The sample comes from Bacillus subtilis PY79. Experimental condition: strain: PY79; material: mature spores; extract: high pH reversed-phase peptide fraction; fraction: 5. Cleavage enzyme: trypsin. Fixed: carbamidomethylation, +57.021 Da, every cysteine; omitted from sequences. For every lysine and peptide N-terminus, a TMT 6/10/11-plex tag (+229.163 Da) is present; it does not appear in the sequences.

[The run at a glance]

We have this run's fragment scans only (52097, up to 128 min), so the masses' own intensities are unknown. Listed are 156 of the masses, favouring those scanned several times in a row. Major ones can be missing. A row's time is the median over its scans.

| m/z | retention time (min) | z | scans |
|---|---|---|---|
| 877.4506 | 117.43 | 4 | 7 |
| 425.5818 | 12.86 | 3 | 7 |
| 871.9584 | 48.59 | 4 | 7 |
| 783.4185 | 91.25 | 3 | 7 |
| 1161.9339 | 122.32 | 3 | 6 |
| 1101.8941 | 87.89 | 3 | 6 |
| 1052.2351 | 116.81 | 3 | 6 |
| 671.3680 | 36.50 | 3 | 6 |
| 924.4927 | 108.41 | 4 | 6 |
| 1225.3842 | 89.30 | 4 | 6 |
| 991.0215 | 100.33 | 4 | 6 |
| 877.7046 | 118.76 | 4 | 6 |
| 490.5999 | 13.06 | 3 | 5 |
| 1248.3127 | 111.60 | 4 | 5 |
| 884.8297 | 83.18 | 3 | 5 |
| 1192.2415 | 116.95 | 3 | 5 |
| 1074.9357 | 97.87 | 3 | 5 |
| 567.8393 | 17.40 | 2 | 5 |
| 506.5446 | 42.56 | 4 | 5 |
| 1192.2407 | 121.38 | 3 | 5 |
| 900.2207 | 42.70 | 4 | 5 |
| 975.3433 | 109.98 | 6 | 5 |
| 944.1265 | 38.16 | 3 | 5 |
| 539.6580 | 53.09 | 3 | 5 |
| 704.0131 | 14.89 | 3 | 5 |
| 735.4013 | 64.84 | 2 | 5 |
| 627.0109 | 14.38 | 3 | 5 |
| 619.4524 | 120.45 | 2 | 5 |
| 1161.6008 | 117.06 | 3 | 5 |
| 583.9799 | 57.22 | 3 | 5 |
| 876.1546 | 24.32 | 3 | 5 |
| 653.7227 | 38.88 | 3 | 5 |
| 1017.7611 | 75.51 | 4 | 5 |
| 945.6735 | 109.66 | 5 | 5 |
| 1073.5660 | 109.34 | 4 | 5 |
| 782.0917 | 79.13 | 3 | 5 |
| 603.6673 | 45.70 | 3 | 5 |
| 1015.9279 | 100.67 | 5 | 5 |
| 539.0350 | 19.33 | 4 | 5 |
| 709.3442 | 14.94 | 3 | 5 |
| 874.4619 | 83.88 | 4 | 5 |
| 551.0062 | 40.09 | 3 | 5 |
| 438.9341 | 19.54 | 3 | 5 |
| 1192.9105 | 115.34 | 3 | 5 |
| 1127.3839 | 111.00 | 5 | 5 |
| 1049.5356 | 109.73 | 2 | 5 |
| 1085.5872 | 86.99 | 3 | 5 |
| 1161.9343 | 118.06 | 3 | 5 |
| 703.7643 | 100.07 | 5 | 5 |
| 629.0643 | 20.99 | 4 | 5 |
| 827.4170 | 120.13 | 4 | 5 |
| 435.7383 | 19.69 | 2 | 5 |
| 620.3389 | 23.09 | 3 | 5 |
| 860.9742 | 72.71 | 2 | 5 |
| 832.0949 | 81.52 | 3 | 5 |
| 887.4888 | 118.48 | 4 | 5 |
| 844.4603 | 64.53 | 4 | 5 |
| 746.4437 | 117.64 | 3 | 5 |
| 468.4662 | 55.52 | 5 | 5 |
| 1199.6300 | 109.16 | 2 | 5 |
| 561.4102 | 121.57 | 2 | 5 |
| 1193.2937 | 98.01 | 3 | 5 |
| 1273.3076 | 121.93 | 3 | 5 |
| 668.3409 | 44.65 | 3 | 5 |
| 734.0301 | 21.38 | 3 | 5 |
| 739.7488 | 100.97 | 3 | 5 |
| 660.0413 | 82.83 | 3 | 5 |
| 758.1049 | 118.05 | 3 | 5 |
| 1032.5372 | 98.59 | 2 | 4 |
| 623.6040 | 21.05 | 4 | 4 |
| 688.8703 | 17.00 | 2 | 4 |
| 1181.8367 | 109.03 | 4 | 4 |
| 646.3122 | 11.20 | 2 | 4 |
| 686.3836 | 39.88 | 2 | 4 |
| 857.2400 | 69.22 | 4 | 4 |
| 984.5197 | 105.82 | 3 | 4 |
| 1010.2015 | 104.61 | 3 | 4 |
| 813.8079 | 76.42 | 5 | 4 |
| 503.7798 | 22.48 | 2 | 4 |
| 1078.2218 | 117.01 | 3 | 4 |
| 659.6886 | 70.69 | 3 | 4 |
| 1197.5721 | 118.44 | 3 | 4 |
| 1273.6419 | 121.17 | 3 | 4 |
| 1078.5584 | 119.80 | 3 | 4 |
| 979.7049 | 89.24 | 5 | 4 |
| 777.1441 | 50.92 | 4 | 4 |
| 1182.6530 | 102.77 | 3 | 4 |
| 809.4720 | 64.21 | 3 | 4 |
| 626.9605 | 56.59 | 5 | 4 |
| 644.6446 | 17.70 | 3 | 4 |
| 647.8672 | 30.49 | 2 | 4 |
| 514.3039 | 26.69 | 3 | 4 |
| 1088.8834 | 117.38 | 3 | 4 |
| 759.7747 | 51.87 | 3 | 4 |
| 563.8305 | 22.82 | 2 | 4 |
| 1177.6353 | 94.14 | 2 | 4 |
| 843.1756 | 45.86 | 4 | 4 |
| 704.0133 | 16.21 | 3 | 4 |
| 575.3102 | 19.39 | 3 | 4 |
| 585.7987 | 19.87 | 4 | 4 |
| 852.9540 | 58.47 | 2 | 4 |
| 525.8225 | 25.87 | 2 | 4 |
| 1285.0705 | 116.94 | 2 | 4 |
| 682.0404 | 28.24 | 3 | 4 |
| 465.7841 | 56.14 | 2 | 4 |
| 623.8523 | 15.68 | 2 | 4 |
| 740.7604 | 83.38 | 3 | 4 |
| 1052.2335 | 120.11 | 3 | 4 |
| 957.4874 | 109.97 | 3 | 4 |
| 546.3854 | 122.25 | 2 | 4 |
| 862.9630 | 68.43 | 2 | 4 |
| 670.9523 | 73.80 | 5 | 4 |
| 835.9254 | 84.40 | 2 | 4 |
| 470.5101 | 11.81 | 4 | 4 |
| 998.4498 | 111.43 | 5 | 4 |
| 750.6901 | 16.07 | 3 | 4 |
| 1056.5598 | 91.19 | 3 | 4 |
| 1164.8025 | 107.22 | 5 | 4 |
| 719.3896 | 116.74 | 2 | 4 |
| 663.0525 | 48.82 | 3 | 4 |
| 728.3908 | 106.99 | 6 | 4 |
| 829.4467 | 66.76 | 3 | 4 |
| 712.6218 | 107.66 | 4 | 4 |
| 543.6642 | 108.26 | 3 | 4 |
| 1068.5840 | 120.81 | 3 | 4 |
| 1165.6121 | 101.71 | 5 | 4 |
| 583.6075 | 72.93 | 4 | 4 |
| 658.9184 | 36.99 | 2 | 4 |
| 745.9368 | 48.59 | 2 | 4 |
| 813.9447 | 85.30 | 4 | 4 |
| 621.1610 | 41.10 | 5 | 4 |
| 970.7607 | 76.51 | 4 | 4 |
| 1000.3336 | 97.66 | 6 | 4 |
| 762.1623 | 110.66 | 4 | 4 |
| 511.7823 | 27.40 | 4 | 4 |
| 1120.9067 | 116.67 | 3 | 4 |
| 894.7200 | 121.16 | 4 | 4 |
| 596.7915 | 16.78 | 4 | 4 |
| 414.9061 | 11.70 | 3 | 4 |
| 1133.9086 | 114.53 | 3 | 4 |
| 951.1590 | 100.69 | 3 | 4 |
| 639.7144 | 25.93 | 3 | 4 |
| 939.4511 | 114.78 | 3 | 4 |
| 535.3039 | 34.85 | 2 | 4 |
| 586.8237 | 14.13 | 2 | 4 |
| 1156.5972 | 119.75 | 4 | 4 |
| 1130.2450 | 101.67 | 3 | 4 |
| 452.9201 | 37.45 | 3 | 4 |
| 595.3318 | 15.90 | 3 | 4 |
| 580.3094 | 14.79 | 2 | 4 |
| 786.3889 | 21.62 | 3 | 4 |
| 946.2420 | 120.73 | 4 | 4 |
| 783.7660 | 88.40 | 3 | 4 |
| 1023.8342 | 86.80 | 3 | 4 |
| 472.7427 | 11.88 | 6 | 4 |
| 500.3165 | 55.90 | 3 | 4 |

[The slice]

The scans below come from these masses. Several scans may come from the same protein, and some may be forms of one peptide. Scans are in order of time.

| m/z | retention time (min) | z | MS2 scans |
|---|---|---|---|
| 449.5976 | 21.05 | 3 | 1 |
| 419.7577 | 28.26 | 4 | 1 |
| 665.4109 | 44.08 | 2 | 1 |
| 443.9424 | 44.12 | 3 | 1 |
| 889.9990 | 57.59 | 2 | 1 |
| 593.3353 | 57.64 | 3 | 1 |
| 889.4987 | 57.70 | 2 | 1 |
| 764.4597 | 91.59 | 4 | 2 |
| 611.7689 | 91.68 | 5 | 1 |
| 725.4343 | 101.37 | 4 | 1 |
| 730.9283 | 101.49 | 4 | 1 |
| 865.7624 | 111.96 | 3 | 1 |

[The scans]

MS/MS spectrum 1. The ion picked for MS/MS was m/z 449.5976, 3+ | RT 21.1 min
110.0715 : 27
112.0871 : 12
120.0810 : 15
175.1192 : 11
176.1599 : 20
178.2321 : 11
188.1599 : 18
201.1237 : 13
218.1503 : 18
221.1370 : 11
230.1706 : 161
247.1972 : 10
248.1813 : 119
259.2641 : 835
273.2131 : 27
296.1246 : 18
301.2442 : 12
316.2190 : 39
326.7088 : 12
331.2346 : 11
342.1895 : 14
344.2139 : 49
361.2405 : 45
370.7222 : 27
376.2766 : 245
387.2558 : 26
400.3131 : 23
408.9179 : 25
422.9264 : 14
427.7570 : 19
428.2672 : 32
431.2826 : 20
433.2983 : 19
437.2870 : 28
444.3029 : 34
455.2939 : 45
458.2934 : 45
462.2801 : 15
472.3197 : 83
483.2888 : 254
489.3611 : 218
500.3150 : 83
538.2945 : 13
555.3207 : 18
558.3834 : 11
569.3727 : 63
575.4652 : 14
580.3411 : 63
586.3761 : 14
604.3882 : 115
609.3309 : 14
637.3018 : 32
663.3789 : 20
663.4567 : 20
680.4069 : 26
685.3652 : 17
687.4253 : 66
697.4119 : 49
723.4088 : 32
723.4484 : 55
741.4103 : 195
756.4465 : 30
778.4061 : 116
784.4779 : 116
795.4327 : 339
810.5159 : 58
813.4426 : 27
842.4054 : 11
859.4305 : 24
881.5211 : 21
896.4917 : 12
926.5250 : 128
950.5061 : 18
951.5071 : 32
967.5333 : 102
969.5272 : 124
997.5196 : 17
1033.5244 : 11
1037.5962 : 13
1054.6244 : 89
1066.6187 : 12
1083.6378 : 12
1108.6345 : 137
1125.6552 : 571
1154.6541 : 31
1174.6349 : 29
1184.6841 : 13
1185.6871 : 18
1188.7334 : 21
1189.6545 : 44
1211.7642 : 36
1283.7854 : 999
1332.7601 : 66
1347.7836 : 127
Peptide: unassigned

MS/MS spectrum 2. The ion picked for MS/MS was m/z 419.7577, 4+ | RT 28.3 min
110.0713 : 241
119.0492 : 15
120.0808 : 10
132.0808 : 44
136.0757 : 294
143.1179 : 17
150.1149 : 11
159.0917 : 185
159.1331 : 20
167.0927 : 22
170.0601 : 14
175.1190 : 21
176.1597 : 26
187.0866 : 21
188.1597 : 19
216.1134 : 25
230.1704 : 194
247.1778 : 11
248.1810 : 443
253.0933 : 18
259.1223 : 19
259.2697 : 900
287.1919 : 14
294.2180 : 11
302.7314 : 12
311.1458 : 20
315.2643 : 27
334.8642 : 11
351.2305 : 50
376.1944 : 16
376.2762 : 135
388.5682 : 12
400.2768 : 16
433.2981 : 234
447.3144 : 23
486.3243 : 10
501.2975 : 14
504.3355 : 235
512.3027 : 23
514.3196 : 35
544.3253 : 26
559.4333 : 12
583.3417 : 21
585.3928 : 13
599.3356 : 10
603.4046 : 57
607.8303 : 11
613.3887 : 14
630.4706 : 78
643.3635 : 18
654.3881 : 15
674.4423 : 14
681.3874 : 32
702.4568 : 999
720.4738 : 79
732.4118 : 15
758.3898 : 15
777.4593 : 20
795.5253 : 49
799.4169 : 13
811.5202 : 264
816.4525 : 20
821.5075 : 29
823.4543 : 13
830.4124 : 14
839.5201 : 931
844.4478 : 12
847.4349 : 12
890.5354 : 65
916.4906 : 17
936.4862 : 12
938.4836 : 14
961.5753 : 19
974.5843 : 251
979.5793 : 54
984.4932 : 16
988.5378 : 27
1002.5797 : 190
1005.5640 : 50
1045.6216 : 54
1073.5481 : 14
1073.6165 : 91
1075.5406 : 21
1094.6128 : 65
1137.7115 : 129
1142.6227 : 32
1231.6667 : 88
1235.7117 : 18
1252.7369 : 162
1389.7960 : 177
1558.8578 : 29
Peptide: KDHYAVAGK
Assignment confidence: 99%
Source protein: 2-hydroxymuconate tautomerase (ywhB, P70994)
Matched peaks: imm H = 110.0713, imm Y = 136.0757, whole tag = 230.1704, internal DH = 253.0933, b1++ = 294.2180, b4+++ = 334.8642, y1 = 376.2762, y2 = 433.2981, y3-H2O = 486.3243, y3 = 504.3355, a1 = 559.4333, y4-H2O = 585.3928, y4 = 603.4046, y5 = 674.4423, b2 = 702.4568, a3 = 811.5202, b3-H2O = 821.5075, b3 = 839.5201, a4 = 974.5843, b4 = 1002.5797, a5 = 1045.6216, b5 = 1073.6165

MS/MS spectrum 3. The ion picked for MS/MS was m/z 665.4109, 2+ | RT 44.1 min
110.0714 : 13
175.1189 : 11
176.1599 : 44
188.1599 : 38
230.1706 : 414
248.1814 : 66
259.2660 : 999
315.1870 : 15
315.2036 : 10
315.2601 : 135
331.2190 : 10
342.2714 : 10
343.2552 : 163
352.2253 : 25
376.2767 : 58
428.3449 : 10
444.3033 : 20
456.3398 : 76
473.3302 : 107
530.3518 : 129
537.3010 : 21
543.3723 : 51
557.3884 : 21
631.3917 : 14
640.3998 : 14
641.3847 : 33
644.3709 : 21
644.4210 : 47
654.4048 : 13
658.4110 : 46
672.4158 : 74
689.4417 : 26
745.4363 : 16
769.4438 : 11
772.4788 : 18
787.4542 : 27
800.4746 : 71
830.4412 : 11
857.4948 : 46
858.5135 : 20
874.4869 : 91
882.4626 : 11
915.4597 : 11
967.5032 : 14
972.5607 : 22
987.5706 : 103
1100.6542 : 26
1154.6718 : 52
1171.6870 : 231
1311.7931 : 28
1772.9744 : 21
Peptide: ILSEQGPK
Assignment confidence: 99%
Source protein: Uncharacterized HTH-type transcriptional regulator YpoP (ypoP, P54182)
Matched peaks: whole tag = 230.1706, a1 = 315.2601, b1 = 343.2552, y1 = 376.2767, a2 = 428.3449, b2 = 456.3398, y2 = 473.3302, y3 = 530.3518, b3 = 543.3723, y4-H2O = 640.3998, y4-NH3 = 641.3847, a4 = 644.4210, b4-H2O = 654.4048, y4 = 658.4110, b4 = 672.4158, y5-H2O = 769.4438, a5 = 772.4788, y5 = 787.4542, b5 = 800.4746, b6 = 857.4948, y6 = 874.4869, y7 = 987.5706

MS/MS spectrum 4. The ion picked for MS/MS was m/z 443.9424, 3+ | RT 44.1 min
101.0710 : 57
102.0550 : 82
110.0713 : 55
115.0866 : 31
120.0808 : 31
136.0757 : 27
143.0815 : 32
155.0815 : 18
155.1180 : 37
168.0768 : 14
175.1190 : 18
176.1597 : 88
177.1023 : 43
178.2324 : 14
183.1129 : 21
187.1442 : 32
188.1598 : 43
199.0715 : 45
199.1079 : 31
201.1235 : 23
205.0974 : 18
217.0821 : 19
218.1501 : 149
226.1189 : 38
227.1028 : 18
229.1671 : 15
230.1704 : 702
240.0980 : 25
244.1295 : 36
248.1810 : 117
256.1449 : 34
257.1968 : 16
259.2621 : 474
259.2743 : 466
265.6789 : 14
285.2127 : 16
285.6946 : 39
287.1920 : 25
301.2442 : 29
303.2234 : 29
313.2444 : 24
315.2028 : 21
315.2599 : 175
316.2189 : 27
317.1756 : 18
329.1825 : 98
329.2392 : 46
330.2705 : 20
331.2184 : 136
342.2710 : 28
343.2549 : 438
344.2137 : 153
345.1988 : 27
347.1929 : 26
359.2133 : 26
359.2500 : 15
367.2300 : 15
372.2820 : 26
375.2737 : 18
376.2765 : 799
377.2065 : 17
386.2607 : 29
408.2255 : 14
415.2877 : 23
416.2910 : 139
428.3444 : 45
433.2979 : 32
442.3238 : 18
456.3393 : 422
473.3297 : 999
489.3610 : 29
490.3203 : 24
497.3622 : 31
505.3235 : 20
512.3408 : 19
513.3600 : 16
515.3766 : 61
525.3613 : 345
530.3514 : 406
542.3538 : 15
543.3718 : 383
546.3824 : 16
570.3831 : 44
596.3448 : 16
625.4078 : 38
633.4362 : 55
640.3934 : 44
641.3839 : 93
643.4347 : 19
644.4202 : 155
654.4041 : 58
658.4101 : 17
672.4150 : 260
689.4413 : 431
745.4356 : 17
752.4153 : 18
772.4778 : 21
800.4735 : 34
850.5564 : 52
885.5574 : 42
Same neutral mass as scan 3, at another charge and at about the same time. Recurring here: that scan's b2, b3, b4, b5, y1, y2, y3 and y4.
Peptide: ILSEQGPK
Assignment confidence: 99%
Source protein: Uncharacterized HTH-type transcriptional regulator YpoP (ypoP, P54182)
Matched peaks: imm Q = 101.0710, imm E = 102.0550, internal GP = 155.0815, internal LS-H2O = 183.1129, internal SE-H2O = 199.0715, internal LS = 201.1235, internal SE = 217.0821, whole tag = 230.1704, y3++ = 265.6789, a1 = 315.2599, b1 = 343.2549, y1-NH3 = 359.2500, y1 = 376.2765, a2 = 428.3444, b2 = 456.3393, y2 = 473.3297, y3-H2O = 512.3408, a3 = 515.3766, b3-H2O = 525.3613, y3 = 530.3514, b3 = 543.3718, y4-NH3 = 641.3839, a4 = 644.4202, b4-H2O = 654.4041, y4 = 658.4101, b4 = 672.4150, a5 = 772.4778, b5 = 800.4735

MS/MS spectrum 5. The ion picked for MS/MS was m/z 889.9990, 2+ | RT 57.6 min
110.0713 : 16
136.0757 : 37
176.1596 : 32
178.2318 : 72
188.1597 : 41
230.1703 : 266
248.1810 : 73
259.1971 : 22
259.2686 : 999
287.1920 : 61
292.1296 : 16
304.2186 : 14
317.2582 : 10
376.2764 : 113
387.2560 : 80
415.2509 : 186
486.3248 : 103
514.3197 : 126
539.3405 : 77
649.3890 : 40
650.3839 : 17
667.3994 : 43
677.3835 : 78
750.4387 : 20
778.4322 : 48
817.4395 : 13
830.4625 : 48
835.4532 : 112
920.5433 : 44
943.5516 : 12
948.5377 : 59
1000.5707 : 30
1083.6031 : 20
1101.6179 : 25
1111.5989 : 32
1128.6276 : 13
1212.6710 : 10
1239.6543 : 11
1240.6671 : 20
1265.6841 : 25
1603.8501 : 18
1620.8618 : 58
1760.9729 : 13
Peptide: GQVYTGLYQYK at M+1
Assignment confidence: 99%
Source protein: tRNA threonylcarbamoyladenosine biosynthesis protein TsaB (tsaB, O05516)
Matched peaks: imm Y = 136.0757, whole tag = 230.1703, a1 = 259.1971, b1 = 287.1920, internal YQ = 292.1296, y1 = 376.2764, a2 = 387.2560, b2 = 415.2509, a3 = 486.3248, b3 = 514.3197, y2 = 539.3405, y3-H2O = 649.3890, y3 = 667.3994, b4 = 677.3835, a5 = 750.4387, b5 = 778.4322, b6-H2O = 817.4395, y4 = 830.4625, b6 = 835.4532, a7 = 920.5433, y5 = 943.5516, b7 = 948.5377, y6 = 1000.5707, y7-H2O = 1083.6031, y7 = 1101.6179, b8 = 1111.5989, b9 = 1239.6543, b9 isotope = 1240.6671

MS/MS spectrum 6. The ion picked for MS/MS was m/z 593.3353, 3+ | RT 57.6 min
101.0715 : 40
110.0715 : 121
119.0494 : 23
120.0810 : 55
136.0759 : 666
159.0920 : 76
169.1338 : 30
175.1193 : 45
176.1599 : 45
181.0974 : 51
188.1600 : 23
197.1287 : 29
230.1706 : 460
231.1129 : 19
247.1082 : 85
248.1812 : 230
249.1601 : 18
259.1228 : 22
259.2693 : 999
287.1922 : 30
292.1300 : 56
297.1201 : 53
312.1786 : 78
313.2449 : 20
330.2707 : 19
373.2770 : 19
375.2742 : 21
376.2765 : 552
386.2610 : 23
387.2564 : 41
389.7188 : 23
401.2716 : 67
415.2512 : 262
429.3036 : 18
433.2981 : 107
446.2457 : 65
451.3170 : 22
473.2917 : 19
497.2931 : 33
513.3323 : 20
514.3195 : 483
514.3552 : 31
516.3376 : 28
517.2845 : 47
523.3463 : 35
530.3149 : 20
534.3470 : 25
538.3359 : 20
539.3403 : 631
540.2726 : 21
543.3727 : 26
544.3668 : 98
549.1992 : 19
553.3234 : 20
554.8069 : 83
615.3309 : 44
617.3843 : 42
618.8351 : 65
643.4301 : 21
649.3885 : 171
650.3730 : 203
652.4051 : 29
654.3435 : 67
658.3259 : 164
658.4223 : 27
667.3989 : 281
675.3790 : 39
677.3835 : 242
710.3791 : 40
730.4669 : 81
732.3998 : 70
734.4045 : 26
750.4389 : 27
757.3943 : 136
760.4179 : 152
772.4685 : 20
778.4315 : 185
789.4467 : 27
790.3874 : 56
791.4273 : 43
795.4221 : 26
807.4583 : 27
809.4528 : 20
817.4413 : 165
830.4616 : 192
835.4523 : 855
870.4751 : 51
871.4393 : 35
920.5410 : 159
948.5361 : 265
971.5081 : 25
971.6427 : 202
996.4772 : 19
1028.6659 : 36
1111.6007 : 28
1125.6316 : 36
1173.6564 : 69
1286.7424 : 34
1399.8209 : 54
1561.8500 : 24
Peptide: GQVYTGLYQYK
Assignment confidence: 99%
Source protein: tRNA threonylcarbamoyladenosine biosynthesis protein TsaB (tsaB, O05516)
Matched peaks: imm Q = 101.0715, imm Y = 136.0759, whole tag = 230.1706, b1 = 287.1922, internal YQ = 292.1300, y1 = 376.2765, a2 = 387.2564, b2 = 415.2512, b3-NH3 = 497.2931, b3 = 514.3195, y2 = 539.3403, y3-H2O = 649.3885, y3-NH3 = 650.3730, y3 = 667.3989, b4 = 677.3835, a5 = 750.4389, b5-H2O = 760.4179, b5 = 778.4315, a6 = 807.4583, b6-H2O = 817.4413, y4 = 830.4616, b6 = 835.4523, a7 = 920.5410, b7 = 948.5361, b8 = 1111.6007

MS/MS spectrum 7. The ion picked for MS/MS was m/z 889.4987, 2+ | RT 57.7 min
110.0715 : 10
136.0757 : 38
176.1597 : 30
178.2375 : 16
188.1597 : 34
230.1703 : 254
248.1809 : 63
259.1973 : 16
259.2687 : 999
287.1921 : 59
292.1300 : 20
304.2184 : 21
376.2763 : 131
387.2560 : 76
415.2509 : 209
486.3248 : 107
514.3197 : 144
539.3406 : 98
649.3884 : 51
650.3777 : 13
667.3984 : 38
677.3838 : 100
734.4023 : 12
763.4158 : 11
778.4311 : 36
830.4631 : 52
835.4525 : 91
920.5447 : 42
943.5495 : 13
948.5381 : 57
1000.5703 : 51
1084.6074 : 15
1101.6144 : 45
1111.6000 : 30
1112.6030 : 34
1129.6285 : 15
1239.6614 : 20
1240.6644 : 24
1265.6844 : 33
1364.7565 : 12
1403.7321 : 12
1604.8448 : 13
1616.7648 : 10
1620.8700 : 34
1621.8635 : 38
Same neutral mass as scan 6, at another charge and at about the same time. Shared peaks include that scan's b5, b6, b7, b8, y1, y2, y3 and y4.
Peptide: GQVYTGLYQYK
Assignment confidence: 99%
Source protein: tRNA threonylcarbamoyladenosine biosynthesis protein TsaB (tsaB, O05516)
Matched peaks: imm Y = 136.0757, whole tag = 230.1703, a1 = 259.1973, b1 = 287.1921, internal YQ = 292.1300, y1 = 376.2763, a2 = 387.2560, b2 = 415.2509, a3 = 486.3248, b3 = 514.3197, y2 = 539.3406, y3-H2O = 649.3884, y3-NH3 = 650.3777, y3 = 667.3984, b4 = 677.3838, b5 = 778.4311, y4 = 830.4631, b6 = 835.4525, a7 = 920.5447, y5 = 943.5495, b7 = 948.5381, y6 = 1000.5703, y7 = 1101.6144, b8 = 1111.6000, b8 isotope = 1112.6030, b9 = 1239.6614, b9 isotope = 1240.6644

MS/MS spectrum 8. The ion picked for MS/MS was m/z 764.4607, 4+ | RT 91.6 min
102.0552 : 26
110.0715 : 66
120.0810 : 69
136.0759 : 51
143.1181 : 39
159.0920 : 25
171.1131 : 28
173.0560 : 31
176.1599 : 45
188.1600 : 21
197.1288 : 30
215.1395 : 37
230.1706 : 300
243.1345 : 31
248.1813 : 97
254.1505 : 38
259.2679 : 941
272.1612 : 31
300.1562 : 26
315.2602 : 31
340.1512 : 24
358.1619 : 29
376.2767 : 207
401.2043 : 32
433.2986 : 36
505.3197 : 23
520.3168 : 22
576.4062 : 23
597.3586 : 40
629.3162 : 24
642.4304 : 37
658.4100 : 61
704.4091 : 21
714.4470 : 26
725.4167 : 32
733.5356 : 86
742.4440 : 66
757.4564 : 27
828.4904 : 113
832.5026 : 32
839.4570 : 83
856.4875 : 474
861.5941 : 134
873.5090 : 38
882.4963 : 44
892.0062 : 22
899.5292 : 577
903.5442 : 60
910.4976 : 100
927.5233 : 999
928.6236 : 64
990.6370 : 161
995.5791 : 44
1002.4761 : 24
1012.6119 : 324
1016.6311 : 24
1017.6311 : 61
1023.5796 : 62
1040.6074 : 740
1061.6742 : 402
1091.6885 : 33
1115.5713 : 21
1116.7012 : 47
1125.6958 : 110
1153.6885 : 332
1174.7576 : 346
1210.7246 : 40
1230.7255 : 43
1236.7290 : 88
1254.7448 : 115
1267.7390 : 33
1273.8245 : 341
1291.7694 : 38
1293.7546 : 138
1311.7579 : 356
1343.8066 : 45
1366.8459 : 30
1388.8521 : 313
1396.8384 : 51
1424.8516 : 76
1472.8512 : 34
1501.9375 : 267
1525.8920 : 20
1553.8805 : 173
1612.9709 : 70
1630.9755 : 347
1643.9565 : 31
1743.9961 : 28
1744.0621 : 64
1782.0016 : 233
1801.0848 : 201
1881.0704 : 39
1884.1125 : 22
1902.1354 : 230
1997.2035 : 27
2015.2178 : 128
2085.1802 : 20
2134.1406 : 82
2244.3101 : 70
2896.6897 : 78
Peptide: REVQNAILTGIELDVLAEQKK
Assignment confidence: 99%
Source protein: Uncharacterized protein YutG (yutG, O32124)
Matched peaks: imm E = 102.0552, internal GI-CO = 143.1181, internal GI = 171.1131, internal LT-H2O = 197.1288, internal LT = 215.1395, whole tag = 230.1706, internal IE = 243.1345, internal LTG-H2O = 254.1505, internal LTG = 272.1612, internal GIE = 300.1562, internal ELD-H2O = 340.1512, internal ELD = 358.1619, y1 = 376.2767, internal TGIE = 401.2043, b3-NH3 = 597.3586, b11-NH3++ = 704.4091, a4 = 714.4470, b4-NH3 = 725.4167, y2 = 733.5356, b4 = 742.4440, a5 = 828.4904, b5-NH3 = 839.4570, b5 = 856.4875, y3 = 861.5941, b14-H2O++ = 882.4963, a6 = 899.5292, b6-NH3 = 910.4976, b6 = 927.5233, y4 = 990.6370, a7 = 1012.6119, b7-NH3 = 1023.5796, b7 = 1040.6074, y5 = 1061.6742, a8 = 1125.6958, b8 = 1153.6885, y6 = 1174.7576, b9-H2O = 1236.7290, b9 = 1254.7448, y7 = 1273.8245, b10-H2O = 1293.7546, b10 = 1311.7579, y8 = 1388.8521, b11 = 1424.8516, y9 = 1501.9375, a12 = 1525.8920, b12 = 1553.8805, y10-H2O = 1612.9709, y10 = 1630.9755, y11 = 1744.0621, b14 = 1782.0016, y12 = 1801.0848, b15 = 1881.0704, y13-H2O = 1884.1125, y13 = 1902.1354, y14-H2O = 1997.2035, y14 = 2015.2178

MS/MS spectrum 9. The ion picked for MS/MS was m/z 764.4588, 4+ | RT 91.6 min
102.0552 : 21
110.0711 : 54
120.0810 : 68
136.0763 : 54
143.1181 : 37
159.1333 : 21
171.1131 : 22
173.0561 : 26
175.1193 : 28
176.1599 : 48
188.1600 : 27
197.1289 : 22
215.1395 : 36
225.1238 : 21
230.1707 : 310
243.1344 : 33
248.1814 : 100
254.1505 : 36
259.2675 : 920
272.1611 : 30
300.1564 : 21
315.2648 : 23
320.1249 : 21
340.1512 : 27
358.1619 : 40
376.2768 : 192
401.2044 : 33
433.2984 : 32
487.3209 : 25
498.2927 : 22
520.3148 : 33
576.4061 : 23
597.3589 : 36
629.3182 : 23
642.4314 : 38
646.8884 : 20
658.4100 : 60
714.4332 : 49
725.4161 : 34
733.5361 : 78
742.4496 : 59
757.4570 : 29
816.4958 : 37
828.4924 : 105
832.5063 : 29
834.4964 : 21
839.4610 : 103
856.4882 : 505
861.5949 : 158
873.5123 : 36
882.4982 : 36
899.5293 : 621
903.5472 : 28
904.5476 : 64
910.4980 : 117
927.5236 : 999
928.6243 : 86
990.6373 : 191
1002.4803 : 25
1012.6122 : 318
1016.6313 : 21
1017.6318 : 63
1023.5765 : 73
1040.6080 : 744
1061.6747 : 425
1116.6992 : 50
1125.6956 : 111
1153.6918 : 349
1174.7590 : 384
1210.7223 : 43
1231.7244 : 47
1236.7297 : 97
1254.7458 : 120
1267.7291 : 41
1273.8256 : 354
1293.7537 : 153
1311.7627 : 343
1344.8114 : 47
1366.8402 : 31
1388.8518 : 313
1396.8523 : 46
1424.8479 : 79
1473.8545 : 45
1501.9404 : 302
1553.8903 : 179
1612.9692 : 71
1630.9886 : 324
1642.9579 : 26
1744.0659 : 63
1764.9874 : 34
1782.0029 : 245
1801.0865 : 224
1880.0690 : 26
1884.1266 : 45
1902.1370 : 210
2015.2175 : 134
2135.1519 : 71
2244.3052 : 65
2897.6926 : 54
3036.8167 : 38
The same precursor as scan 8 and at about the same time. Shared peaks include that scan's y7, y8, y9, y10, y11, y12, y13 and y14.
Peptide: REVQNAILTGIELDVLAEQKK
Assignment confidence: 99%
Source protein: Uncharacterized protein YutG (yutG, O32124)
Matched peaks: imm E = 102.0552, internal GI-CO = 143.1181, internal GI = 171.1131, internal LT-H2O = 197.1289, internal LT = 215.1395, internal IE-H2O = 225.1238, whole tag = 230.1707, internal IE = 243.1344, internal LTG-H2O = 254.1505, internal LTG = 272.1611, internal GIE = 300.1564, internal ELD-H2O = 340.1512, internal ELD = 358.1619, y1 = 376.2768, internal TGIE = 401.2044, a2 = 487.3209, b2-NH3 = 498.2927, b3-NH3 = 597.3589, b4-NH3 = 725.4161, y2 = 733.5361, b4 = 742.4496, a5 = 828.4924, b5-NH3 = 839.4610, b5 = 856.4882, y3 = 861.5949, b14-H2O++ = 882.4982, a6 = 899.5293, b6-NH3 = 910.4980, b6 = 927.5236, y4 = 990.6373, a7 = 1012.6122, b7-NH3 = 1023.5765, b7 = 1040.6080, y5 = 1061.6747, a8 = 1125.6956, b8 = 1153.6918, y6 = 1174.7590, b9-H2O = 1236.7297, b9 = 1254.7458, y7 = 1273.8256, b10-H2O = 1293.7537, b10 = 1311.7627, y8 = 1388.8518, a11 = 1396.8523, b11 = 1424.8479, y9 = 1501.9404, b12 = 1553.8903, y10-H2O = 1612.9692, y10 = 1630.9886, y11 = 1744.0659, b14-NH3 = 1764.9874, b14 = 1782.0029, y12 = 1801.0865, y13-H2O = 1884.1266, y13 = 1902.1370, y14 = 2015.2175

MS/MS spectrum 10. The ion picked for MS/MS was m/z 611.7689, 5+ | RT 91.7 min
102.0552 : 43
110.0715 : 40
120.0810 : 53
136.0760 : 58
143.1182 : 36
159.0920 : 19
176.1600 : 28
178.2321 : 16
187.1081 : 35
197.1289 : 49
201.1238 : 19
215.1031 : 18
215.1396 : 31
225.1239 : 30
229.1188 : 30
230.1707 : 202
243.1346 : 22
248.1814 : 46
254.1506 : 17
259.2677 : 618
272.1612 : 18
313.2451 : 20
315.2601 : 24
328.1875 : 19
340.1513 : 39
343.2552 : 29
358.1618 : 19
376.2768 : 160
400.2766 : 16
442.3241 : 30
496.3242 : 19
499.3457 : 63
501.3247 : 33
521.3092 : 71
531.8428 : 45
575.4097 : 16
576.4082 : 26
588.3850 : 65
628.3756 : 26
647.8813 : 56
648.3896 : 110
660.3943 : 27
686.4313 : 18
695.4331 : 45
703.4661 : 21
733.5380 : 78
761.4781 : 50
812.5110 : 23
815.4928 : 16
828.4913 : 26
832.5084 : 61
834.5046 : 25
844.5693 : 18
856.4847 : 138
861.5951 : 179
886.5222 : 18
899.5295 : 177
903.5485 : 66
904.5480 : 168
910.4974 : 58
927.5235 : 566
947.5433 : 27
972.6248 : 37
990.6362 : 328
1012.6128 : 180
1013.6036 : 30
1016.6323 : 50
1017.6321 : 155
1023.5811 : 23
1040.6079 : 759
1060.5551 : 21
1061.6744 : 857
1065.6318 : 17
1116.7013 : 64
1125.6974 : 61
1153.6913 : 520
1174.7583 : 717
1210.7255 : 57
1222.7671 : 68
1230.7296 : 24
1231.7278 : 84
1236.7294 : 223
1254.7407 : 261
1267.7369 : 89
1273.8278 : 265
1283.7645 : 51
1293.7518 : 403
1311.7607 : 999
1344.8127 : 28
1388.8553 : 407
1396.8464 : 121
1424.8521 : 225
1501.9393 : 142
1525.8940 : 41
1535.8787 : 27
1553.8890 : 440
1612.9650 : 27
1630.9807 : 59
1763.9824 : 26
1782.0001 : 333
The same neutral mass as scan 9, in a different charge state and at about the same time. The peaks in common include scan 9's y3, y4, y5, y6, y7, y8, y9 and y10.
Peptide: REVQNAILTGIELDVLAEQKK
Assignment confidence: 99%
Source protein: Uncharacterized protein YutG (yutG, O32124)
Matched peaks: imm E = 102.0552, internal DV-CO = 187.1081, internal LT-H2O = 197.1289, internal EV-CO = 201.1238, internal DV = 215.1031, internal LT = 215.1396, internal IE-H2O = 225.1239, internal EV = 229.1188, whole tag = 230.1707, internal IE = 243.1346, internal LTG-H2O = 254.1506, internal LTG = 272.1612, internal LDV = 328.1875, internal ELD-H2O = 340.1513, internal ELD = 358.1618, y1 = 376.2768, y2 = 733.5380, a5 = 828.4913, y3-NH3 = 844.5693, b5 = 856.4847, y3 = 861.5951, a6 = 899.5295, b6-NH3 = 910.4974, b6 = 927.5235, y4-H2O = 972.6248, y4 = 990.6362, a7 = 1012.6128, b7-NH3 = 1023.5811, b7 = 1040.6079, y5 = 1061.6744, a8 = 1125.6974, b8 = 1153.6913, y6 = 1174.7583, b9-H2O = 1236.7294, b9 = 1254.7407, y7 = 1273.8278, a10 = 1283.7645, b10-H2O = 1293.7518, b10 = 1311.7607, y8 = 1388.8553, a11 = 1396.8464, b11 = 1424.8521, y9 = 1501.9393, a12 = 1525.8940, b12-H2O = 1535.8787, b12 = 1553.8890, y10-H2O = 1612.9650, y10 = 1630.9807, b14-H2O = 1763.9824, b14 = 1782.0001

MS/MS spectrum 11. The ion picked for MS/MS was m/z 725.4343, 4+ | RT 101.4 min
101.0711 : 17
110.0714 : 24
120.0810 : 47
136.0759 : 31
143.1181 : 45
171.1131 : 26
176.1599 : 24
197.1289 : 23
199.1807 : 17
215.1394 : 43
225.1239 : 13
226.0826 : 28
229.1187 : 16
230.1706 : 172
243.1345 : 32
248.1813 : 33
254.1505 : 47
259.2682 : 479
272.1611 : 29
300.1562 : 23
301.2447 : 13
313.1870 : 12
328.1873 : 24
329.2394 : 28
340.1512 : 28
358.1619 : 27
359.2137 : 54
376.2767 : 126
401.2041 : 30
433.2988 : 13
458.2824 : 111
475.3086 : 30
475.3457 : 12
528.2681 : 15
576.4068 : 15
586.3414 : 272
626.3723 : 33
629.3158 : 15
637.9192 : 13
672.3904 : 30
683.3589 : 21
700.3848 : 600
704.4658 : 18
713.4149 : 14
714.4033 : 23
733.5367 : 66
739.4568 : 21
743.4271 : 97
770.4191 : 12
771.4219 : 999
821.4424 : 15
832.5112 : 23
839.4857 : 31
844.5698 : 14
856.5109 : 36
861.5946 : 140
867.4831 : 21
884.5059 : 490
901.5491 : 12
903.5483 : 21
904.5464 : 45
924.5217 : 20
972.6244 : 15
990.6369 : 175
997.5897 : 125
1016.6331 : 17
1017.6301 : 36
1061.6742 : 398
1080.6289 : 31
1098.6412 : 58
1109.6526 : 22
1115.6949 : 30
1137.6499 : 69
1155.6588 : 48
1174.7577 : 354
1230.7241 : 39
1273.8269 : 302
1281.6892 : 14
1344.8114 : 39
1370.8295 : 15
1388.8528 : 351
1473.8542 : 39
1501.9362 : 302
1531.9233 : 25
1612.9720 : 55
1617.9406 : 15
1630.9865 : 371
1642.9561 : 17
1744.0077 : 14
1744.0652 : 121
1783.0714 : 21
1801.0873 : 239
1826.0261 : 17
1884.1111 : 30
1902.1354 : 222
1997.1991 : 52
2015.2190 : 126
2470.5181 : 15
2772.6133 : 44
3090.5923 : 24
Compared with scan 9, this peptide measures about 156.10 Da lighter. The peaks in common include scan 9's y7, y8, y9, y10, y11, y12, y13 and y14. Moved by the same mass: that scan's b4 to 586.3414 (b3 here), b5 to 700.3848 (b4 here), b6 to 771.4219 (b5 here), b7 to 884.5059 (b6 here), b8 to 997.5897 (b7 here).
Peptide: EVQNAILTGIELDVLAEQKK
Assignment confidence: 99%
Source protein: Uncharacterized protein YutG (yutG, O32124)
Matched peaks: imm Q = 101.0711, internal GI-CO = 143.1181, internal GI = 171.1131, internal LT-H2O = 197.1289, internal LT = 215.1394, internal IE-H2O = 225.1239, internal LD = 229.1187, whole tag = 230.1706, internal IE = 243.1345, internal LTG-H2O = 254.1505, internal LTG = 272.1611, internal GIE = 300.1562, internal LDV = 328.1873, internal ELD-H2O = 340.1512, internal ELD = 358.1619, b1 = 359.2137, y1 = 376.2767, internal TGIE = 401.2041, b2 = 458.2824, b3 = 586.3414, a4 = 672.3904, b4-NH3 = 683.3589, b4 = 700.3848, y2 = 733.5367, a5 = 743.4271, b5 = 771.4219, y3-NH3 = 844.5698, a6 = 856.5109, y3 = 861.5946, b6-NH3 = 867.4831, b6 = 884.5059, y4-H2O = 972.6244, y4 = 990.6369, b7 = 997.5897, y5 = 1061.6742, b8-H2O = 1080.6289, b8 = 1098.6412, b9-H2O = 1137.6499, b9 = 1155.6588, y6 = 1174.7577, y7 = 1273.8269, y8 = 1388.8528, y9 = 1501.9362, y10-H2O = 1612.9720, y10 = 1630.9865, y11 = 1744.0652, y12-H2O = 1783.0714, y12 = 1801.0873, y13-H2O = 1884.1111, y13 = 1902.1354, y14-H2O = 1997.1991, y14 = 2015.2190

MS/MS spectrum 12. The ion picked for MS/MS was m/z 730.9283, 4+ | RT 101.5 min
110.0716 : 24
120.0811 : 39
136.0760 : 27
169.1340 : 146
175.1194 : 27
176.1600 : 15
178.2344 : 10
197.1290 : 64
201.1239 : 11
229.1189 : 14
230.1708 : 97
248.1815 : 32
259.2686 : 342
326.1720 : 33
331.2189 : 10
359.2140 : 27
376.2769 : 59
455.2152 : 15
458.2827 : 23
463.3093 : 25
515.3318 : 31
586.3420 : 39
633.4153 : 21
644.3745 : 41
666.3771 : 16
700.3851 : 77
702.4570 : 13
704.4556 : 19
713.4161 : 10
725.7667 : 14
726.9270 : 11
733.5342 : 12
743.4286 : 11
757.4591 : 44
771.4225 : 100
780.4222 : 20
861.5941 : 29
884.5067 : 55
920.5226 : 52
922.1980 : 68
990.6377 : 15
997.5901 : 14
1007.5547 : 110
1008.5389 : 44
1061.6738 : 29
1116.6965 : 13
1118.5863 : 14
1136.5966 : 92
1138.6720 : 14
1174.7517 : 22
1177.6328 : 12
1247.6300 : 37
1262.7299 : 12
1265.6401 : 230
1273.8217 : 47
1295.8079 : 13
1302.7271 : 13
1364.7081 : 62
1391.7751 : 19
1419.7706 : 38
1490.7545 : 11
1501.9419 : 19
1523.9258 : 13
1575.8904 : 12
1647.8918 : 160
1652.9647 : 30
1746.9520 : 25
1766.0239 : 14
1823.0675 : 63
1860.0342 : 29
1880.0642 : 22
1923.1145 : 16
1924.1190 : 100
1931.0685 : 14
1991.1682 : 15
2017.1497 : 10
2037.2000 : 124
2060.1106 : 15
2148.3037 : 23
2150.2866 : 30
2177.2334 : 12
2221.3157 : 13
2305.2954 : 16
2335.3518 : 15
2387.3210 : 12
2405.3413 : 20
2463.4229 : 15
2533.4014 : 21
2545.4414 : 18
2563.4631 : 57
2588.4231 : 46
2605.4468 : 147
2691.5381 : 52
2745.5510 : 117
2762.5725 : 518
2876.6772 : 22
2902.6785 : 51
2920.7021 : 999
Relative to scan 11, the neutral mass is about 21.98 Da heavier. The peaks in common include that scan's y1, y2, y3, y4, y5, y6, y7 and y9. Moved by the same mass: that scan's y10 to 1652.9647, y12 to 1823.0675, y13 to 1924.1190, y14 to 2037.2000.
Peptide: EVQNAILTGIELDVLAEQKK and a sodium ion in place of a proton (+21.982 Da), position not fixed by the fragments
Assignment confidence: 90%
Source protein: Uncharacterized protein YutG (yutG, O32124)
Matched peaks: whole tag = 230.1708, a1 = 331.2189, b1 = 359.2140, y1 = 376.2769, b2 = 458.2827, b3 = 586.3420, b4 = 700.3851, y2 = 733.5342, a5 = 743.4286, b5 = 771.4225, y3 = 861.5941, b6 = 884.5067, y4 = 990.6377, b7 = 997.5901, y5 = 1061.6738, y6 = 1174.7517, y7 = 1273.8217, a11 = 1391.7751, b11 = 1419.7706, y9 = 1501.9419, b13 = 1647.8918, y10 = 1652.9647, b14 = 1746.9520, y12 = 1823.0675, b15 = 1860.0342, y13 = 1924.1190, b16 = 1931.0685, y14 = 2037.2000, b17 = 2060.1106, y15 = 2150.2866, y16 = 2221.3157, y17 = 2335.3518, y18 = 2463.4229, b19 = 2545.4414, parent = 2920.7021

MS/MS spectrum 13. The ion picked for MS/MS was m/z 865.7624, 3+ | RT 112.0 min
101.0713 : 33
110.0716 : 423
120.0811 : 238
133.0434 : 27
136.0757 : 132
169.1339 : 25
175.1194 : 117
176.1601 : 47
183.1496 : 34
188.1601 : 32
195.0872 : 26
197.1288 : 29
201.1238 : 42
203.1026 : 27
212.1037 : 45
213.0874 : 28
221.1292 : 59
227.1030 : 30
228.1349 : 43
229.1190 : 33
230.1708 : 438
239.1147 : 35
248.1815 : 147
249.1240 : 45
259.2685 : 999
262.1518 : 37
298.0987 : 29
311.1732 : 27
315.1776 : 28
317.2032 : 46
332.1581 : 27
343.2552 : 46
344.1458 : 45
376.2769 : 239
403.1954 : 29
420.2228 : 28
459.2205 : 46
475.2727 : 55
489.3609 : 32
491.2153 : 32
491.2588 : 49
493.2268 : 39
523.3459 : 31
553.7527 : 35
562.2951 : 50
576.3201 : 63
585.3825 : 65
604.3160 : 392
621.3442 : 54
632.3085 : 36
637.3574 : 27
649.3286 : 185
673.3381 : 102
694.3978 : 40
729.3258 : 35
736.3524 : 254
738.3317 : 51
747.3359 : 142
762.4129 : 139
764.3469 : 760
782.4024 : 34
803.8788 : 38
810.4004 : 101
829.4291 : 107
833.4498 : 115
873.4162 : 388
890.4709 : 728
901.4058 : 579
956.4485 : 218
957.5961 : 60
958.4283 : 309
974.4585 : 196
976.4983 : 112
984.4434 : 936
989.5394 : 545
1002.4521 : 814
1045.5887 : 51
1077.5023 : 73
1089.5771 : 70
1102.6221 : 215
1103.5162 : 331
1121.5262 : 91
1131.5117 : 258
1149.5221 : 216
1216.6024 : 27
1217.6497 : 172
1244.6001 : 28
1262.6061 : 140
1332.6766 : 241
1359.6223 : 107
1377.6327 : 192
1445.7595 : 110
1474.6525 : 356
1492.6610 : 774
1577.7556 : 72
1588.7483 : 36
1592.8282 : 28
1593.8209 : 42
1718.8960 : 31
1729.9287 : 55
Peptide: STGECHTFLDDIVGAISAAASSR at M+1
Assignment confidence: 99%
Source protein: Uncharacterized protein YutG (yutG, O32124)
Matched peaks: imm H = 110.0716, imm F = 120.0811, imm C(cam) = 133.0434, y1 = 175.1194, internal IS = 201.1238, internal TF-CO = 221.1292, internal VGA = 228.1349, internal LD = 229.1190, whole tag = 230.1708, internal HT = 239.1147, internal TF = 249.1240, y2 = 262.1518, internal CH = 298.0987, b1 = 317.2032, y3-NH3 = 332.1581, internal LDD = 344.1458, y4-NH3 = 403.1954, y4 = 420.2228, b3 = 475.2727, internal FLDD = 491.2153, y5 = 491.2588, y6 = 562.2951, a4 = 576.3201, b4 = 604.3160, y7 = 649.3286, a5 = 736.3524, y8 = 762.4129, b5 = 764.3469, y9 = 833.4498, a6 = 873.4162, y10 = 890.4709, b6 = 901.4058, a7 = 974.4585, b7-H2O = 984.4434, y11 = 989.5394, b7 = 1002.4521, y12 = 1102.6221, a8 = 1121.5262, b8-H2O = 1131.5117, b8 = 1149.5221, y13 = 1217.6497, b9-H2O = 1244.6001, b9 = 1262.6061, y14 = 1332.6766, b10-H2O = 1359.6223, b10 = 1377.6327, y15 = 1445.7595, b11-H2O = 1474.6525, b11 = 1492.6610, y16 = 1592.8282, y16 isotope = 1593.8209

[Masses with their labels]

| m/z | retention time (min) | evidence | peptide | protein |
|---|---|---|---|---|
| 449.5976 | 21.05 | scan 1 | not assigned | - |
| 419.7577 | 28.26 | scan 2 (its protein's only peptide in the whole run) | KDHYAVAGK | ywhB (rests on one peptide) |
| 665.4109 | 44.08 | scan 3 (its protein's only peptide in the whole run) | ILSEQGPK | ypoP (rests on one peptide) |
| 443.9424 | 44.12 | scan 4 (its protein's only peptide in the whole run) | ILSEQGPK | ypoP (rests on one peptide) |
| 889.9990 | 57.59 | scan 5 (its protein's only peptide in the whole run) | GQVYTGLYQYK at M+1 | tsaB (rests on one peptide) |
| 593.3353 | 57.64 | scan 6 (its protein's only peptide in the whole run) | GQVYTGLYQYK | tsaB (rests on one peptide) |
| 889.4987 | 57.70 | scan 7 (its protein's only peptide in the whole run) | GQVYTGLYQYK | tsaB (rests on one peptide) |
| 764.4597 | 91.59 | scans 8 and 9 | REVQNAILTGIELDVLAEQKK | yutG |
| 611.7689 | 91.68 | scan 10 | REVQNAILTGIELDVLAEQKK | yutG |
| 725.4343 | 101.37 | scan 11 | EVQNAILTGIELDVLAEQKK | yutG |
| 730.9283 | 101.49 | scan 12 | EVQNAILTGIELDVLAEQKK and a sodium ion in place of a proton (+21.982 Da), position not fixed by the fragments | yutG |
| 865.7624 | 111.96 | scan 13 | STGECHTFLDDIVGAISAAASSR at M+1 | yutG |

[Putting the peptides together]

- Scans 8, 9, 10, 11, 12 and 13: 3 peptides of Uncharacterized protein YutG (yutG, O32124). These scans cover residues 59-79 and 135-157 of its 166 residues.